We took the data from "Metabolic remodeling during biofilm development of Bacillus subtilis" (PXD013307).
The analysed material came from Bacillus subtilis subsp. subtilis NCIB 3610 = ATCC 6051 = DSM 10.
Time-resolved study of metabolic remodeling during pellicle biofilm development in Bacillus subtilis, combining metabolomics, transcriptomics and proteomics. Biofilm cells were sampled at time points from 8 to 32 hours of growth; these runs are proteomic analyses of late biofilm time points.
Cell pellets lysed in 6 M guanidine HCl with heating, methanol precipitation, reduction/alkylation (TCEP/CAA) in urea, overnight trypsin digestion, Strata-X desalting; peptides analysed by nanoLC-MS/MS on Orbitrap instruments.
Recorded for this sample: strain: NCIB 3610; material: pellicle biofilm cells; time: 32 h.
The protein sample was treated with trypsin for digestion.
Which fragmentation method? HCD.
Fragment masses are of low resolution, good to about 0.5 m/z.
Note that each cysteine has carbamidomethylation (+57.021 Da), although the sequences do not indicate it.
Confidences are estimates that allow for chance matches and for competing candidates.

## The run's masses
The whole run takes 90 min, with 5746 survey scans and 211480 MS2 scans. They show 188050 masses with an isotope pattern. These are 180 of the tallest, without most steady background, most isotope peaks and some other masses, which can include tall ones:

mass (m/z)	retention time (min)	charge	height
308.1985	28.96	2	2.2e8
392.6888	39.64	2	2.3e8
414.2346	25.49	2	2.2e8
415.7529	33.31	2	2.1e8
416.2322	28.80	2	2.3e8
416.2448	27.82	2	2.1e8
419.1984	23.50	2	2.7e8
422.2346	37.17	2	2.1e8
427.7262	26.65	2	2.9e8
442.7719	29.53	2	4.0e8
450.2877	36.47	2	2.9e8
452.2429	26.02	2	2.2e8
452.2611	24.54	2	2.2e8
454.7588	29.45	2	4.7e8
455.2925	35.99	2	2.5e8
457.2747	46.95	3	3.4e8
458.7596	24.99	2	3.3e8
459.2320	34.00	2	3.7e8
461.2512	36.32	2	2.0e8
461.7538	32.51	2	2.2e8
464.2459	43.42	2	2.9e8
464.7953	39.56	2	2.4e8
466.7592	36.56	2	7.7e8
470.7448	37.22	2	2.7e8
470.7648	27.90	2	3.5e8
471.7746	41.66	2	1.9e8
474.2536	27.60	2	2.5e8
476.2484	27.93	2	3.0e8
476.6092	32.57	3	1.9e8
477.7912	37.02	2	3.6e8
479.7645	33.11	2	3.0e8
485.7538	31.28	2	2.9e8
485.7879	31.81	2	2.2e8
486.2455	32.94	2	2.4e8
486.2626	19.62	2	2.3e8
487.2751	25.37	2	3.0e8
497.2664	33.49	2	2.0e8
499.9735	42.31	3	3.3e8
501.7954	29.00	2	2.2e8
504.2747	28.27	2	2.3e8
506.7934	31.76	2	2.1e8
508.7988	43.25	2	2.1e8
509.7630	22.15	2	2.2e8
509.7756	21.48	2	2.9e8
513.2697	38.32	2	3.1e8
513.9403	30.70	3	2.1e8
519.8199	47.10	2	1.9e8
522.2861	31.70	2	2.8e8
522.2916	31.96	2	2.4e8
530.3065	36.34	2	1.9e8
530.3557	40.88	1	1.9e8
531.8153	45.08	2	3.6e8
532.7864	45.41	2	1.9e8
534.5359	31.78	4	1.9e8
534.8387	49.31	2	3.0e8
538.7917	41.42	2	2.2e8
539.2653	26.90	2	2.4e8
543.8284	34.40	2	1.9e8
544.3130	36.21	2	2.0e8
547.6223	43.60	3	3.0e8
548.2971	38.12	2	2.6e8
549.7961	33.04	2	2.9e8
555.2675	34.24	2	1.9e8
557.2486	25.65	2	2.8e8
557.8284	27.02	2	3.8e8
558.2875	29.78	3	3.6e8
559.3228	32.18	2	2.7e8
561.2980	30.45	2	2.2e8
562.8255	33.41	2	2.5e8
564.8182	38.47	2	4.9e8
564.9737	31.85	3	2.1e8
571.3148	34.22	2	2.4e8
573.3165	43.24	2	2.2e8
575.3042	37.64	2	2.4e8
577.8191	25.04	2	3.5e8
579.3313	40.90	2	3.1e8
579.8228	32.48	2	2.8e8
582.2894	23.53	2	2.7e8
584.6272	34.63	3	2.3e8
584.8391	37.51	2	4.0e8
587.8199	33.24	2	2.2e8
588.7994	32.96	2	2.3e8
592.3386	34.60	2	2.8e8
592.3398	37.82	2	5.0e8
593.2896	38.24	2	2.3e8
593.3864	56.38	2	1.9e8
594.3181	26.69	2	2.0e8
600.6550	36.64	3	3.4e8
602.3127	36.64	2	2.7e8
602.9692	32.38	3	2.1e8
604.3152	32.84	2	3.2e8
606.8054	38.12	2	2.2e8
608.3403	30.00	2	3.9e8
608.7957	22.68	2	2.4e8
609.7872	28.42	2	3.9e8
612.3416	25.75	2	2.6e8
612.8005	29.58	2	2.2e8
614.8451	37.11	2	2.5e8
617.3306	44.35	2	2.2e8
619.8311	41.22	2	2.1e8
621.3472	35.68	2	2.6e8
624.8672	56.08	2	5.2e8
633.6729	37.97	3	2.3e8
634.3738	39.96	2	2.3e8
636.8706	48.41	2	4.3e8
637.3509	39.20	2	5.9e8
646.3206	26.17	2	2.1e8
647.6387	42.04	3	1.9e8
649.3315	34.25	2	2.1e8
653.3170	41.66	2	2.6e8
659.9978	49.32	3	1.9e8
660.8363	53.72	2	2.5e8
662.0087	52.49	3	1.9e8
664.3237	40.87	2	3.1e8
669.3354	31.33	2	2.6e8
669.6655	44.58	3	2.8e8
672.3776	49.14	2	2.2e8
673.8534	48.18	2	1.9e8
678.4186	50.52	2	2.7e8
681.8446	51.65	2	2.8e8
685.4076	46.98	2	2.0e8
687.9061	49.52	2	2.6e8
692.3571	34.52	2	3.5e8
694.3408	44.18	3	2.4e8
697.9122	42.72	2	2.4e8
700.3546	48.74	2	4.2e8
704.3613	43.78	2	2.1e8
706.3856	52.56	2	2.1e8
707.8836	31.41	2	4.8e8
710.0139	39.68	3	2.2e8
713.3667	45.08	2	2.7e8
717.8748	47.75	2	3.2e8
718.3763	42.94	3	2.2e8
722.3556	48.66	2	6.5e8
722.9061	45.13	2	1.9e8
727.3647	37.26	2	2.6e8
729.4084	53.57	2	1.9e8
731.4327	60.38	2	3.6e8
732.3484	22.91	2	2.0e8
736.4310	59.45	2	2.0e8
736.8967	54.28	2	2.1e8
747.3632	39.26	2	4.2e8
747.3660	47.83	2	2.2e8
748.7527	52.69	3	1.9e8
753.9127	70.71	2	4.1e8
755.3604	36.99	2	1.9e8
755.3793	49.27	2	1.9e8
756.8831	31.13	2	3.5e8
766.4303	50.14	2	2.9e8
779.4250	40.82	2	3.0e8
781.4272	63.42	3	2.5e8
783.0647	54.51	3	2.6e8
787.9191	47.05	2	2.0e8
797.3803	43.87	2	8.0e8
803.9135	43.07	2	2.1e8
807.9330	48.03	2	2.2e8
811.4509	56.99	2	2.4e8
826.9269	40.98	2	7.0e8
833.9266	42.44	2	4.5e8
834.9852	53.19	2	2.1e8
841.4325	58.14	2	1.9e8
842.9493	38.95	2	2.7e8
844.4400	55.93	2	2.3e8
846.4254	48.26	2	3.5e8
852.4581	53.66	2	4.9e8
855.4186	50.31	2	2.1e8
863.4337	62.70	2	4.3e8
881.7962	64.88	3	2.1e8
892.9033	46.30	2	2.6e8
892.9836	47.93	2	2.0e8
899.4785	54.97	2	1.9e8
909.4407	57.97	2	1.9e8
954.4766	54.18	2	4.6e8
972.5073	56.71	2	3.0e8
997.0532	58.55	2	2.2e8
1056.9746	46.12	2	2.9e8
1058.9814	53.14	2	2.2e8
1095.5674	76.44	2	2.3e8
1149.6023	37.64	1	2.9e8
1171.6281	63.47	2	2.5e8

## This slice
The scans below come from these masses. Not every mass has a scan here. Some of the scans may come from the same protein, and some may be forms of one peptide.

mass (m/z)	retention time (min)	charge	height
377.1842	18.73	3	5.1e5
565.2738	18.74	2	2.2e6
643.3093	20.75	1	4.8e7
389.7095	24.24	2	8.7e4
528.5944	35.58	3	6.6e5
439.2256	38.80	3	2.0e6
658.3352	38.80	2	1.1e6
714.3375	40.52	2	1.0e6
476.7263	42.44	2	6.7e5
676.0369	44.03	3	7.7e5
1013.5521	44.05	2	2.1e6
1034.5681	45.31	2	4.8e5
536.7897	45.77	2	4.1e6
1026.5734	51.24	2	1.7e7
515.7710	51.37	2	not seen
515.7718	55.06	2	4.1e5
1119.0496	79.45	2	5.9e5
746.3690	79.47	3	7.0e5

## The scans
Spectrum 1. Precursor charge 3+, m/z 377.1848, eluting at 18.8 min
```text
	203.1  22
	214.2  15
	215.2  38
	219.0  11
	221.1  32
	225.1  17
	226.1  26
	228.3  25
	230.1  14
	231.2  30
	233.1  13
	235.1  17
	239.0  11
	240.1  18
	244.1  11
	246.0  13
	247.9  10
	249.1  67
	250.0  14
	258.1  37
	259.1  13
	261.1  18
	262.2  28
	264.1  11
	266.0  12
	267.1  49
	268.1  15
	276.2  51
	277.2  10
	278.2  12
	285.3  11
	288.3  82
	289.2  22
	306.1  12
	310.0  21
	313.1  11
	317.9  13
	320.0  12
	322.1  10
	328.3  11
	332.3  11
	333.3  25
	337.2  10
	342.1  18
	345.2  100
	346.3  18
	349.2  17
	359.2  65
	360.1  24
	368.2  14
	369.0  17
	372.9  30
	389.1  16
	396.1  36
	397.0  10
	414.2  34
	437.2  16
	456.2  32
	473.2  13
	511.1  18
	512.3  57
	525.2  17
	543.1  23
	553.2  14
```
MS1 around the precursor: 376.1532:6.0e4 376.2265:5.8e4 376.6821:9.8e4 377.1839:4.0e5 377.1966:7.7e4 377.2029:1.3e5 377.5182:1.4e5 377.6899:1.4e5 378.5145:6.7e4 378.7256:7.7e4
Marked peaks:
m/z 288.3: y(2)
m/z 345.2: y(3)
m/z 473.2: y(4)
m/z 359.2: y(6)++
m/z 267.1: b(2)
m/z 414.2: b(3)
m/z 249.1: b(2)-H2O
ID: EHFENQGIR
Estimated confidence: 0.99
Source protein: Ribosome biogenesis GTPase A (rbgA, O31743)

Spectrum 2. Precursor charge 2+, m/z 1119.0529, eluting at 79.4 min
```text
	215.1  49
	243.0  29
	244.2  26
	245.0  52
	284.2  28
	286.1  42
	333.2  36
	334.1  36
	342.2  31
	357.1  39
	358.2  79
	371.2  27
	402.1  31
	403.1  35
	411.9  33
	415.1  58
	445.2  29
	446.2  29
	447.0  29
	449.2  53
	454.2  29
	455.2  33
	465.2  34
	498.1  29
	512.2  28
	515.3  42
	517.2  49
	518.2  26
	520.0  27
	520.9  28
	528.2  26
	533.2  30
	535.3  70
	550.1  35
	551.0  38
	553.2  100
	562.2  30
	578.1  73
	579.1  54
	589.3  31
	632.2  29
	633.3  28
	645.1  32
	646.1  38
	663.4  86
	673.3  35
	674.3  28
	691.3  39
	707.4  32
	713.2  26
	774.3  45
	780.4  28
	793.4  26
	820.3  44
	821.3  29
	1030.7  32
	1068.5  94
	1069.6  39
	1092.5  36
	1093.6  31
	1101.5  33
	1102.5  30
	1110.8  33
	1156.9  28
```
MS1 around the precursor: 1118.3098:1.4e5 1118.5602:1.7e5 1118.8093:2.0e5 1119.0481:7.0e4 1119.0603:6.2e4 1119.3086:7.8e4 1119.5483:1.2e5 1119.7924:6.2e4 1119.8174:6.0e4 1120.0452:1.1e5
Marked peaks:
m/z 333.2: y(3)
m/z 517.2: y(5)
m/z 632.2: y(6)
m/z 1092.5: y(10)
m/z 334.1: b(3)
m/z 449.2: b(4)
m/z 578.1: b(5)
m/z 691.3: b(6)
m/z 673.3: b(6)-H2O
m/z 1093.6: y(10) isotope
ID: YGLDEIPEDIAELFDAIGEK
Estimated confidence: 0.90
Source protein: Ribosome biogenesis GTPase A (rbgA, O31743)

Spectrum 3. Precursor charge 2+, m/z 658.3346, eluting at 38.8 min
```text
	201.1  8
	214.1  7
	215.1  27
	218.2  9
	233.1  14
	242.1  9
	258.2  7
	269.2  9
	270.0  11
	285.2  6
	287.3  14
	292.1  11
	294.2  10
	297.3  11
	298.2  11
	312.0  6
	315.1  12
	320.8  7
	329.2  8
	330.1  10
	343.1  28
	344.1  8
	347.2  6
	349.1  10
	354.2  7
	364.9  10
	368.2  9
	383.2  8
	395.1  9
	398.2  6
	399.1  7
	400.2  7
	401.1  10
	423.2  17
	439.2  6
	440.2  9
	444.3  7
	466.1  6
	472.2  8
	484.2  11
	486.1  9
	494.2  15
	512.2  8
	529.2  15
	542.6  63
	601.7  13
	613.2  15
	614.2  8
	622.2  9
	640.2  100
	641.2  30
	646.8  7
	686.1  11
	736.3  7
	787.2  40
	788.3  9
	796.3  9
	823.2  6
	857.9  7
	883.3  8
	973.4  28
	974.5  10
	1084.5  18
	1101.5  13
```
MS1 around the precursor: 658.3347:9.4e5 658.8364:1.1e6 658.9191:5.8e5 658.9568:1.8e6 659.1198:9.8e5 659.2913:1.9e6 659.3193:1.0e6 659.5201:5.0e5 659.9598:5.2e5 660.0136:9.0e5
Marked peaks:
m/z 218.2: y(2)
m/z 349.1: y(3)
m/z 486.1: y(4)
m/z 640.2: y(6)
m/z 320.8: y(6)++
m/z 787.2: y(7)
m/z 973.4: y(8)
m/z 1101.5: y(9)
m/z 215.1: b(2)
m/z 343.1: b(3)
m/z 529.2: b(4)
m/z 201.1: y(2)-NH3
m/z 1084.5: y(9)-NH3
m/z 512.2: b(4)-NH3
m/z 315.1: a(3)
m/z 641.2: y(6) isotope
m/z 788.3: y(7) isotope
m/z 974.5: y(8) isotope
ID: TIQWFPGHMAK
Estimated confidence: 0.99
Source protein: Ribosome biogenesis GTPase A (rbgA, O31743)

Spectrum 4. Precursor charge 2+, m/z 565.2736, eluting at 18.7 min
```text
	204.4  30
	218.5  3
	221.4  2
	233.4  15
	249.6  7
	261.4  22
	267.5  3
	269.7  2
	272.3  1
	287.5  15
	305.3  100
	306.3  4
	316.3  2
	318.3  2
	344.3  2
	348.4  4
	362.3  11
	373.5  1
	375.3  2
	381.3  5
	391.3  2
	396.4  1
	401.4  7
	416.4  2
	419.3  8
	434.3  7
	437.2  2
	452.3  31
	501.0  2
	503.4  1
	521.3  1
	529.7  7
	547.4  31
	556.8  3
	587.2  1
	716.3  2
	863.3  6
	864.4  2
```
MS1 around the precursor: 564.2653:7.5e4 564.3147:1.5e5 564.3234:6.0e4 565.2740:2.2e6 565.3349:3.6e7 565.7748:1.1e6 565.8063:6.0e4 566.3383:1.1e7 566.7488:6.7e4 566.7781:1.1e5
Marked peaks:
m/z 716.3: y(6)
m/z 863.3: y(7)
m/z 864.4: y(7) isotope
ID: EHFENQGIR
Estimated confidence: 0.90
Source protein: Ribosome biogenesis GTPase A (rbgA, O31743)

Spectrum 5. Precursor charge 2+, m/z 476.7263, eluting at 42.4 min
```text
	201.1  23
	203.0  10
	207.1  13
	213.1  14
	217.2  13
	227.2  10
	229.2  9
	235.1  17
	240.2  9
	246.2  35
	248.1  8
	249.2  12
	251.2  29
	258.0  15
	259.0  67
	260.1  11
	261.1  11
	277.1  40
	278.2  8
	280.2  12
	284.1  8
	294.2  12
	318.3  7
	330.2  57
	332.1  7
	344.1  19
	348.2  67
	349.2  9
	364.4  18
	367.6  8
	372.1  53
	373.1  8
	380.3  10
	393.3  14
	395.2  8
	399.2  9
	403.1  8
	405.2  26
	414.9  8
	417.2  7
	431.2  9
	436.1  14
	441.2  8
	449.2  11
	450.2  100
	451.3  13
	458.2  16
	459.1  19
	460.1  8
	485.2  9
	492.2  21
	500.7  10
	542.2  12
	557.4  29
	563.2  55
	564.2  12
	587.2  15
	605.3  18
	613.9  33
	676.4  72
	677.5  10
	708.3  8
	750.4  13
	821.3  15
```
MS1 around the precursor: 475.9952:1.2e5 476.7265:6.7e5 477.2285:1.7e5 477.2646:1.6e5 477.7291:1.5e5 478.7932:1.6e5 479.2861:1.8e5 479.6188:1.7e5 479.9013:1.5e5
Marked peaks:
m/z 251.2: y(2)
m/z 348.2: y(3)
m/z 201.1: b(2)
m/z 458.2: y(4)-H2O
m/z 330.2: b(3)-H2O
m/z 605.3: b(5) or y(5)
ID: LSFEQPTM
Estimated confidence: 0.65
Lower-ranked matches: another sequence or form 0.35
Source protein: Ribosome biogenesis GTPase A (rbgA, O31743), if the peptide is right

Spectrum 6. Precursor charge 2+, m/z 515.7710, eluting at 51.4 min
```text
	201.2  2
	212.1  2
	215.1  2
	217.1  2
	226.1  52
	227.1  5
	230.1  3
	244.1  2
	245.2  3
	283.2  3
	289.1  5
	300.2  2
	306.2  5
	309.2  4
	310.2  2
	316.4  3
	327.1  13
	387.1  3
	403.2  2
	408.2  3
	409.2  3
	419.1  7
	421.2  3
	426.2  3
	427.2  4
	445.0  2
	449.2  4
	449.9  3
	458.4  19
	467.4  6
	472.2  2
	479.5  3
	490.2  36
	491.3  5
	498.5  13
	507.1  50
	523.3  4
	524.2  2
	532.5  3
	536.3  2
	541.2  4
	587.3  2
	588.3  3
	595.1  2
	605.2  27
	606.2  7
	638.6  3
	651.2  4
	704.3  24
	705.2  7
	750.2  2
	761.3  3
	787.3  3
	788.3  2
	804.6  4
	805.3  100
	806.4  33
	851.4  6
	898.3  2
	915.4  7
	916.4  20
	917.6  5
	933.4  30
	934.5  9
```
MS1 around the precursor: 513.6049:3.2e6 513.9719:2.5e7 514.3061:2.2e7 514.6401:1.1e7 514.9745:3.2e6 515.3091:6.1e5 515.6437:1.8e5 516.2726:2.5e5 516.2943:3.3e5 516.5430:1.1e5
Marked peaks:
m/z 306.2: y(2)
m/z 419.1: y(3)
m/z 490.2: y(4)
m/z 605.2: y(5)
m/z 704.3: y(6)
m/z 805.3: y(7)
m/z 403.2: y(7)++
m/z 933.4: y(8)
m/z 226.1: b(2)
m/z 327.1: b(3)
m/z 426.2: b(4)
m/z 541.2: b(5)
m/z 289.1: y(2)-NH3
m/z 472.2: y(4)-H2O
m/z 587.3: y(5)-H2O
m/z 588.3: y(5)-NH3
m/z 787.3: y(7)-H2O
m/z 915.4: y(8)-H2O
m/z 916.4: y(8)-NH3
m/z 458.4: y(8)-H2O++
m/z 309.2: b(3)-H2O
m/z 408.2: b(4)-H2O
m/z 507.1: parent-H2O++
m/z 491.3: y(4) isotope
m/z 606.2: y(5) isotope
m/z 705.2: y(6) isotope
m/z 806.4: y(7) isotope
m/z 917.6: y(8)-NH3 isotope
m/z 934.5: y(8) isotope
ID: PQTVDALMR
Estimated confidence: 0.99
Source protein: Small ribosomal subunit protein uS10 (rpsJ, P21471)

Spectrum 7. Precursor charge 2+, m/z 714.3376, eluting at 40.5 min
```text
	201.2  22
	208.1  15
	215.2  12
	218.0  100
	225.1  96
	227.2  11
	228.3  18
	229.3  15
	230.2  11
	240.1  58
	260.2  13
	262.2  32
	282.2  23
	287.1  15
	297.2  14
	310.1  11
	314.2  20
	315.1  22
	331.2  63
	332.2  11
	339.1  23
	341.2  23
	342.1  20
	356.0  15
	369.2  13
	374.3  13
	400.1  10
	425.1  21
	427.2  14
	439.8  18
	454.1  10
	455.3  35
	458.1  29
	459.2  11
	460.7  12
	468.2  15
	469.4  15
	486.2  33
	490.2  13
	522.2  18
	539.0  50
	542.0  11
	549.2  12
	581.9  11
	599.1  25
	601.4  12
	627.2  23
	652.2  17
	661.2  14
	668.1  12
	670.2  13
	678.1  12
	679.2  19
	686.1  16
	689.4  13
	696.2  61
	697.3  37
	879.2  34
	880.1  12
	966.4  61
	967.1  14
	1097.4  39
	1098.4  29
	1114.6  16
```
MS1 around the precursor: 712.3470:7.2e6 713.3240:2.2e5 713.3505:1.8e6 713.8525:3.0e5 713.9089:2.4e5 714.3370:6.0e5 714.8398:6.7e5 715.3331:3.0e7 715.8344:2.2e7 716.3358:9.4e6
Marked peaks:
m/z 262.2: y(2)
m/z 425.1: y(3)
m/z 539.0: y(4)
m/z 652.2: y(5)
m/z 879.2: y(8)
m/z 966.4: y(9)
m/z 1097.4: y(10)
m/z 218.0: b(2)
m/z 331.2: b(3)
m/z 549.2: b(5)
m/z 522.2: y(4)-NH3
m/z 880.1: y(8) isotope
m/z 1098.4: y(10) isotope
ID: GCLMSGGLINYDK
Estimated confidence: 0.99
Source protein: Ribosome biogenesis GTPase A (rbgA, O31743)

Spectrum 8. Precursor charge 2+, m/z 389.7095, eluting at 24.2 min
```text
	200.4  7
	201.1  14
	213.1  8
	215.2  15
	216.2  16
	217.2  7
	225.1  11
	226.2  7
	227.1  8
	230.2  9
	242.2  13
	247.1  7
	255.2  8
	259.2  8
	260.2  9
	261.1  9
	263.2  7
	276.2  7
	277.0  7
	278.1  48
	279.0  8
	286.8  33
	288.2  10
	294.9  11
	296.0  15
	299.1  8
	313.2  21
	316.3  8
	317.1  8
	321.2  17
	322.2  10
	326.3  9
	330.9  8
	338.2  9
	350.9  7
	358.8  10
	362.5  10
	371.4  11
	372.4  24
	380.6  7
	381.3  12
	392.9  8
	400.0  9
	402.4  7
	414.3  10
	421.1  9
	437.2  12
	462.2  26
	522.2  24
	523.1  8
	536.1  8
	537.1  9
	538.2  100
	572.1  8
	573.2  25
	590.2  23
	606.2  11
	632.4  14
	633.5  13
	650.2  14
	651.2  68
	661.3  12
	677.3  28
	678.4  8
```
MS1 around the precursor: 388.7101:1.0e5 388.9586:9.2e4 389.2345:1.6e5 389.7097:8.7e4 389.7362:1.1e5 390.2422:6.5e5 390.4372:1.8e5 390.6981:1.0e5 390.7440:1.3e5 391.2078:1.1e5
Marked peaks: -
ID: no reliable match

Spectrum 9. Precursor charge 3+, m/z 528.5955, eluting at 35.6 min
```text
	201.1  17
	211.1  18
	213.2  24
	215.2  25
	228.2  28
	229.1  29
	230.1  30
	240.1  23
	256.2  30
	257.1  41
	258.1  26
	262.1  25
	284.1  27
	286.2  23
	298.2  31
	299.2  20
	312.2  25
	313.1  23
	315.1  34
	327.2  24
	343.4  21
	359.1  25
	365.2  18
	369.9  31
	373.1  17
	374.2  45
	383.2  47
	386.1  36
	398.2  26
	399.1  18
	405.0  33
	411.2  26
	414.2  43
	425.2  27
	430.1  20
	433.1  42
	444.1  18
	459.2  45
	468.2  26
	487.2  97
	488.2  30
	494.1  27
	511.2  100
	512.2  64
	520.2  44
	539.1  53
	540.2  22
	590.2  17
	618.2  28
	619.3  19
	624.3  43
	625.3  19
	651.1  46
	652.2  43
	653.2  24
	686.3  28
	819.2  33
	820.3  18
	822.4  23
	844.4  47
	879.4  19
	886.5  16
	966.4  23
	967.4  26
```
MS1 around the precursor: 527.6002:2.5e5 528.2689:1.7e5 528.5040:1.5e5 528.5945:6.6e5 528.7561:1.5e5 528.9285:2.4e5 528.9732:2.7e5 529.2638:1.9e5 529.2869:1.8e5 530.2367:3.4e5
Relative to scan 7, this peptide measures about 156.10 Da heavier. The peaks in common include scan 7's y(2), y(3), y(4), y(5), y(8) and y(9). Moved by the same mass: that scan's b(2) to 374.2 (b(3) here), b(3) to 487.2 (b(4) here).
Marked peaks:
m/z 262.1: y(2)
m/z 425.2: y(3)
m/z 213.2: y(3)++
m/z 539.1: y(4)
m/z 652.2: y(5)
m/z 383.2: y(6)++
m/z 822.4: y(7)
m/z 879.4: y(8)
m/z 966.4: y(9)
m/z 374.2: b(3)
m/z 487.2: b(4)
m/z 618.2: b(5)
m/z 819.2: b(8)
m/z 590.2: a(5)
m/z 488.2: b(4) isotope
m/z 540.2: y(4) isotope
m/z 653.2: y(5) isotope
m/z 820.3: b(8) isotope
ID: RGCLMSGGLINYDK
Estimated confidence: 0.99
Source protein: Ribosome biogenesis GTPase A (rbgA, O31743)

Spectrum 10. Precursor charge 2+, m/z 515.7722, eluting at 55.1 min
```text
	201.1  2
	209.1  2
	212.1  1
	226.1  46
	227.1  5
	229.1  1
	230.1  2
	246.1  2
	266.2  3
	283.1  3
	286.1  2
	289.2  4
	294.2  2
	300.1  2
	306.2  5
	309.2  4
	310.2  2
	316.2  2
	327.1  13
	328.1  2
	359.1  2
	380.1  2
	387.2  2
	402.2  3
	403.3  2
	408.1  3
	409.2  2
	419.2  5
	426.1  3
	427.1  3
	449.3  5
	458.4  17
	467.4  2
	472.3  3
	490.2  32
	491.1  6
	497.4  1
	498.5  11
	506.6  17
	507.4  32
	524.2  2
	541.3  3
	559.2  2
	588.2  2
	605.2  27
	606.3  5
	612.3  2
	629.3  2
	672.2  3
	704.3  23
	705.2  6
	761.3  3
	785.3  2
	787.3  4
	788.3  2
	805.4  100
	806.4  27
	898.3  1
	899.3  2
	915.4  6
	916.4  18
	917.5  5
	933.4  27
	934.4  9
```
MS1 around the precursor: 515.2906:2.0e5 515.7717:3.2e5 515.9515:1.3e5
Same precursor as scan 6, but 4 min later. Shared peaks include that scan's b(5), y(2), y(3), y(4), y(5), y(6), y(7) and y(8).
Marked peaks:
m/z 306.2: y(2)
m/z 419.2: y(3)
m/z 490.2: y(4)
m/z 605.2: y(5)
m/z 704.3: y(6)
m/z 805.4: y(7)
m/z 933.4: y(8)
m/z 226.1: b(2)
m/z 327.1: b(3)
m/z 426.1: b(4)
m/z 541.3: b(5)
m/z 289.2: y(2)-NH3
m/z 402.2: y(3)-NH3
m/z 472.3: y(4)-H2O
m/z 787.3: y(7)-H2O
m/z 915.4: y(8)-H2O
m/z 916.4: y(8)-NH3
m/z 458.4: y(8)-H2O++
m/z 309.2: b(3)-H2O
m/z 408.1: b(4)-H2O
m/z 506.6: parent-H2O++
m/z 491.1: y(4) isotope
m/z 606.3: y(5) isotope
m/z 705.2: y(6) isotope
m/z 806.4: y(7) isotope
m/z 917.5: y(8)-NH3 isotope
m/z 934.4: y(8) isotope
ID: PQTVDALMR
Estimated confidence: 0.99
Source protein: Small ribosomal subunit protein uS10 (rpsJ, P21471)

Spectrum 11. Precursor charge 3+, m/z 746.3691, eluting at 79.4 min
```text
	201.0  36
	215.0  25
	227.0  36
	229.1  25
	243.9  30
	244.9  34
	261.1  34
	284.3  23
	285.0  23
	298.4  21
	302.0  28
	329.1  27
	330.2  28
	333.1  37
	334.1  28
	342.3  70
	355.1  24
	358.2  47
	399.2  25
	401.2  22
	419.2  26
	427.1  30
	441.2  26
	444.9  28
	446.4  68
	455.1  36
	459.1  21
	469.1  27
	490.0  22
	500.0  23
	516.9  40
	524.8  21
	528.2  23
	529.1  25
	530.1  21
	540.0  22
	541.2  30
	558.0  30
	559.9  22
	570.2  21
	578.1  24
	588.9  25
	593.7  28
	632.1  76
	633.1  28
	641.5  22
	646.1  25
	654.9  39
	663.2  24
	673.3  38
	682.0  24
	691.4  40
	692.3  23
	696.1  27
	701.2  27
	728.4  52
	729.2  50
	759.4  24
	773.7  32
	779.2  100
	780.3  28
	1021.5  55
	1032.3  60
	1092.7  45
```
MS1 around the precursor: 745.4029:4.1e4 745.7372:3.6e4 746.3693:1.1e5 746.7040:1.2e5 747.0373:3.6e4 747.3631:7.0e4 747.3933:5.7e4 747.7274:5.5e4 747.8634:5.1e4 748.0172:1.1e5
The same neutral mass as scan 2, at another charge and at about the same time. The peaks in common include that scan's b(5), b(6), y(3), y(6) and y(10).
Marked peaks:
m/z 333.1: y(3)
m/z 446.4: y(4)
m/z 632.1: y(6)
m/z 779.2: y(7)
m/z 1021.5: y(9)
m/z 1092.7: y(10)
m/z 773.7: y(14)++
m/z 578.1: b(5)
m/z 691.4: b(6)
m/z 1032.3: b(9)
m/z 673.3: b(12)++
m/z 663.2: a(6)
m/z 516.9: y(5) or b(9)++
m/z 633.1: y(6) isotope
m/z 692.3: b(6) isotope
m/z 780.3: y(7) isotope
ID: YGLDEIPEDIAELFDAIGEK
Estimated confidence: 0.99
Source protein: Ribosome biogenesis GTPase A (rbgA, O31743)

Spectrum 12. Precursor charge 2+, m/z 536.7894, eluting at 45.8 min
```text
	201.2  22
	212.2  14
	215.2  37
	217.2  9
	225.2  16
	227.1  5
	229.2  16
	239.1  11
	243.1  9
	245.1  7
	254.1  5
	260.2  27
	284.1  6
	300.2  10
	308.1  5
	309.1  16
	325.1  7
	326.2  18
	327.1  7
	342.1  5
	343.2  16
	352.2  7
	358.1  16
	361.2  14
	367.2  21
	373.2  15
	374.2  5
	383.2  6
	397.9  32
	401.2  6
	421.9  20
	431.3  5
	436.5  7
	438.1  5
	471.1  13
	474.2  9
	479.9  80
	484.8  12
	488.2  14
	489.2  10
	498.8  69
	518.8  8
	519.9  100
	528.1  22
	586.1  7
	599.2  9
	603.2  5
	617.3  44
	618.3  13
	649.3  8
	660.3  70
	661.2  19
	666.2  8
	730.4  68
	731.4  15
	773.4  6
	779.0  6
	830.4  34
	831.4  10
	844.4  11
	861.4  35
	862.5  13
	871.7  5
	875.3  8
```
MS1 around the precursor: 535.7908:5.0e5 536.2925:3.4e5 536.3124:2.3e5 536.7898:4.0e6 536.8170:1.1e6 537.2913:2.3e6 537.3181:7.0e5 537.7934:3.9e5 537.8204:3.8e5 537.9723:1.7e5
Marked peaks:
m/z 260.2: y(2)
m/z 373.2: y(3)
m/z 488.2: y(4)
m/z 617.3: y(5)
m/z 309.1: y(5)++
m/z 730.4: y(6)
m/z 861.4: y(7)
m/z 431.3: y(7)++
m/z 479.9: y(8)++
m/z 343.2: b(3)
m/z 243.1: y(2)-NH3
m/z 844.4: y(7)-NH3
m/z 325.1: b(3)-H2O
m/z 438.1: b(4)-H2O
m/z 374.2: y(3) isotope
m/z 618.3: y(5) isotope
m/z 731.4: y(6) isotope
m/z 862.5: y(7) isotope
ID: NPMIEDILK
Estimated confidence: 0.99
Source protein: Ribosome biogenesis GTPase A (rbgA, O31743)

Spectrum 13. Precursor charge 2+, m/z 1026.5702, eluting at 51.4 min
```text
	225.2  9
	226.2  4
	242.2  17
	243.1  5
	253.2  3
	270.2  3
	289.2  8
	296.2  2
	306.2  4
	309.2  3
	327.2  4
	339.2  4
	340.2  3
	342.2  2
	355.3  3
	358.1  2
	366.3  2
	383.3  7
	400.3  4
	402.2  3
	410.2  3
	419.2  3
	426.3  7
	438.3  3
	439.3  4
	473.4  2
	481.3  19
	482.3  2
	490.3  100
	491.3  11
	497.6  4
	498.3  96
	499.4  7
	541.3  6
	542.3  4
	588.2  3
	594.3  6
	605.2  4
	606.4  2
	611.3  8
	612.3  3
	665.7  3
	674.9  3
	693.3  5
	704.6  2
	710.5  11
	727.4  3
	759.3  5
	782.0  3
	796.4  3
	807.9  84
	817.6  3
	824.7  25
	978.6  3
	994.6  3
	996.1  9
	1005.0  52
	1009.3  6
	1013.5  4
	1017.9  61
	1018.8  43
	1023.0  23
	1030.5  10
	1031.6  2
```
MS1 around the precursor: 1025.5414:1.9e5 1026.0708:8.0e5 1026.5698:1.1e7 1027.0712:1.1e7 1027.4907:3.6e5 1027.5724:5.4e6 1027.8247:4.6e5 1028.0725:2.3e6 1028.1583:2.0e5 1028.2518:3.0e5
Against scan 10, the neutral mass is about 1021.60 Da heavier. The peaks in common include that scan's y(2), y(3), y(4), y(5) and y(6).
Marked peaks:
m/z 306.2: y(2)
m/z 419.2: y(3)
m/z 490.3: y(4)
m/z 605.2: y(5)
m/z 704.6: y(6)
m/z 1030.5: y(9)
m/z 270.2: b(2)
m/z 383.3: b(3)
m/z 498.3: b(4)
m/z 611.3: b(5)
m/z 710.5: b(6)
m/z 824.7: b(7)
m/z 402.2: y(3)-NH3
m/z 1013.5: y(9)-NH3
m/z 253.2: b(2)-NH3
m/z 366.3: b(3)-NH3
m/z 481.3: b(4)-NH3
m/z 594.3: b(5)-NH3
m/z 693.3: b(6)-NH3
m/z 242.2: a(2)
m/z 355.3: a(3)
m/z 1017.9: parent-H2O++
m/z 482.3: b(4)-NH3 isotope
m/z 491.3: y(4) isotope
m/z 499.4: b(4) isotope
m/z 612.3: b(5) isotope
m/z 1031.6: y(9) isotope
ID: RLIDIVNPTPQTVDALMR
Estimated confidence: 0.99
Source protein: Small ribosomal subunit protein uS10 (rpsJ, P21471)

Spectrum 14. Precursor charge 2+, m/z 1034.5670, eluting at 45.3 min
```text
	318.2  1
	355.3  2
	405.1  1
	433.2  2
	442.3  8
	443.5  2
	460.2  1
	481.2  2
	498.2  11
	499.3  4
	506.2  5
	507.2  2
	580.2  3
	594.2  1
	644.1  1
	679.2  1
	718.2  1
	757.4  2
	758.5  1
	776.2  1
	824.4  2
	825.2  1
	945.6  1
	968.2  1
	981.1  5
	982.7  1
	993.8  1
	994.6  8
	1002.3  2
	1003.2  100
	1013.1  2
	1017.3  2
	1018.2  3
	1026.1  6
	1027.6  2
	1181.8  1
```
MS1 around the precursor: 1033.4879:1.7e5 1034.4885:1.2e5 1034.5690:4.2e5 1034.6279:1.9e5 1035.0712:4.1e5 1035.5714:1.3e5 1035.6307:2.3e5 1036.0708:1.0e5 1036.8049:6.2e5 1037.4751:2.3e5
Relative to scan 13, this peptide measures about 15.99 Da heavier. The peaks in common include scan 13's b(4) and b(7). Moved by the same mass: that scan's y(4) to 506.2.
Marked peaks:
m/z 506.2: y(4)
m/z 498.2: b(4)
m/z 824.4: b(7)
m/z 994.6: a(9)
m/z 499.3: b(4) isotope
m/z 507.2: y(4) isotope
m/z 825.2: b(7) isotope
ID: RLIDIVNPTPQTVDALM(ox)R
Estimated confidence: 0.60
Lower-ranked matches: another sequence or form 0.40
Source protein: Small ribosomal subunit protein uS10 (rpsJ, P21471), if the peptide is right

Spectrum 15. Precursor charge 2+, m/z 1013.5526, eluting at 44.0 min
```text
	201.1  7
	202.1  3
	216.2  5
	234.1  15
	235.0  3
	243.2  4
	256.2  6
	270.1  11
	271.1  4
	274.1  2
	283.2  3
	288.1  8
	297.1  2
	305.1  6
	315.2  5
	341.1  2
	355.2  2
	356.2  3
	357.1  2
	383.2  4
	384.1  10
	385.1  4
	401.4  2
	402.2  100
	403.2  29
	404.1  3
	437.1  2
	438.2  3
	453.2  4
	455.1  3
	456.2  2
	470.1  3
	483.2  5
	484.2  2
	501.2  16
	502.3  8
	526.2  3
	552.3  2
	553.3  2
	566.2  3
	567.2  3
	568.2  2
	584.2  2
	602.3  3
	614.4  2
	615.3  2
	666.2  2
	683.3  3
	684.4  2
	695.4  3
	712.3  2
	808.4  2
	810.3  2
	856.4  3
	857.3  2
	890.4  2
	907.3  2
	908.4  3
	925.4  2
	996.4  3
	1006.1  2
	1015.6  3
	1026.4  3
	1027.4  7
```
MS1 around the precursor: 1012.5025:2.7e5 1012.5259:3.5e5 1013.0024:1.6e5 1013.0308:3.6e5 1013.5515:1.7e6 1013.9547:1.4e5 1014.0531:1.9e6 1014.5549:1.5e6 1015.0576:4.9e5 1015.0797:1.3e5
Marked peaks:
m/z 234.1: y(2)
m/z 305.1: y(3)
m/z 402.2: y(4)
m/z 501.2: y(5)
m/z 614.4: y(6)
m/z 856.4: y(8)
m/z 201.1: b(2)
m/z 288.1: b(3)
m/z 602.3: b(6)
m/z 216.2: y(2)-H2O
m/z 270.1: b(3)-H2O
m/z 383.2: b(4)-H2O
m/z 584.2: b(6)-H2O
m/z 683.3: b(7)-H2O
m/z 384.1: y(4)-H2O or b(4)-NH3
m/z 403.2: y(4) isotope
ID: SLSINSVNGQGLNQIVPASK
Estimated confidence: 0.99
Source protein: Ribosome biogenesis GTPase A (rbgA, O31743)

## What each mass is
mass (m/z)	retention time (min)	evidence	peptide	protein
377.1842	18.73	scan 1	EHFENQGIR	rbgA
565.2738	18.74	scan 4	EHFENQGIR	rbgA
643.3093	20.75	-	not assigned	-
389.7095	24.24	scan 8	not assigned	-
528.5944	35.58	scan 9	RGCLMSGGLINYDK	rbgA
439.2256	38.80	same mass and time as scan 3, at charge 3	TIQWFPGHMAK	rbgA
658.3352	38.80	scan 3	TIQWFPGHMAK	rbgA
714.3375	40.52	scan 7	GCLMSGGLINYDK	rbgA
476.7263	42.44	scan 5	LSFEQPTM (uncertain)	rbgA, if the peptide is right
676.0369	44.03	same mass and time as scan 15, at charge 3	SLSINSVNGQGLNQIVPASK	rbgA
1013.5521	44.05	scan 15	SLSINSVNGQGLNQIVPASK	rbgA
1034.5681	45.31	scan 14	RLIDIVNPTPQTVDALM(ox)R (uncertain)	rpsJ, if the peptide is right
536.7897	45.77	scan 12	NPMIEDILK	rbgA
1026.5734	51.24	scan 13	RLIDIVNPTPQTVDALMR	rpsJ
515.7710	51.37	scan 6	PQTVDALMR	rpsJ
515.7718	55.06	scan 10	PQTVDALMR	rpsJ
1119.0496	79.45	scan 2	YGLDEIPEDIAELFDAIGEK	rbgA
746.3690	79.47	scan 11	YGLDEIPEDIAELFDAIGEK	rbgA

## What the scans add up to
- Scans 1, 2, 3, 4, 7, 9, 11, 12 and 15: 7 peptides of Ribosome biogenesis GTPase A (rbgA, O31743). These scans cover residues 2-12, 41-49, 73-101 and 225-258 of its 282 residues. Scan 5 may belong here too.
- Scans 6, 10 and 13: 2 peptides of Small ribosomal subunit protein uS10 (rpsJ, P21471). These scans cover residues 72-89 of its 102 residues. Scan 14 may belong here too.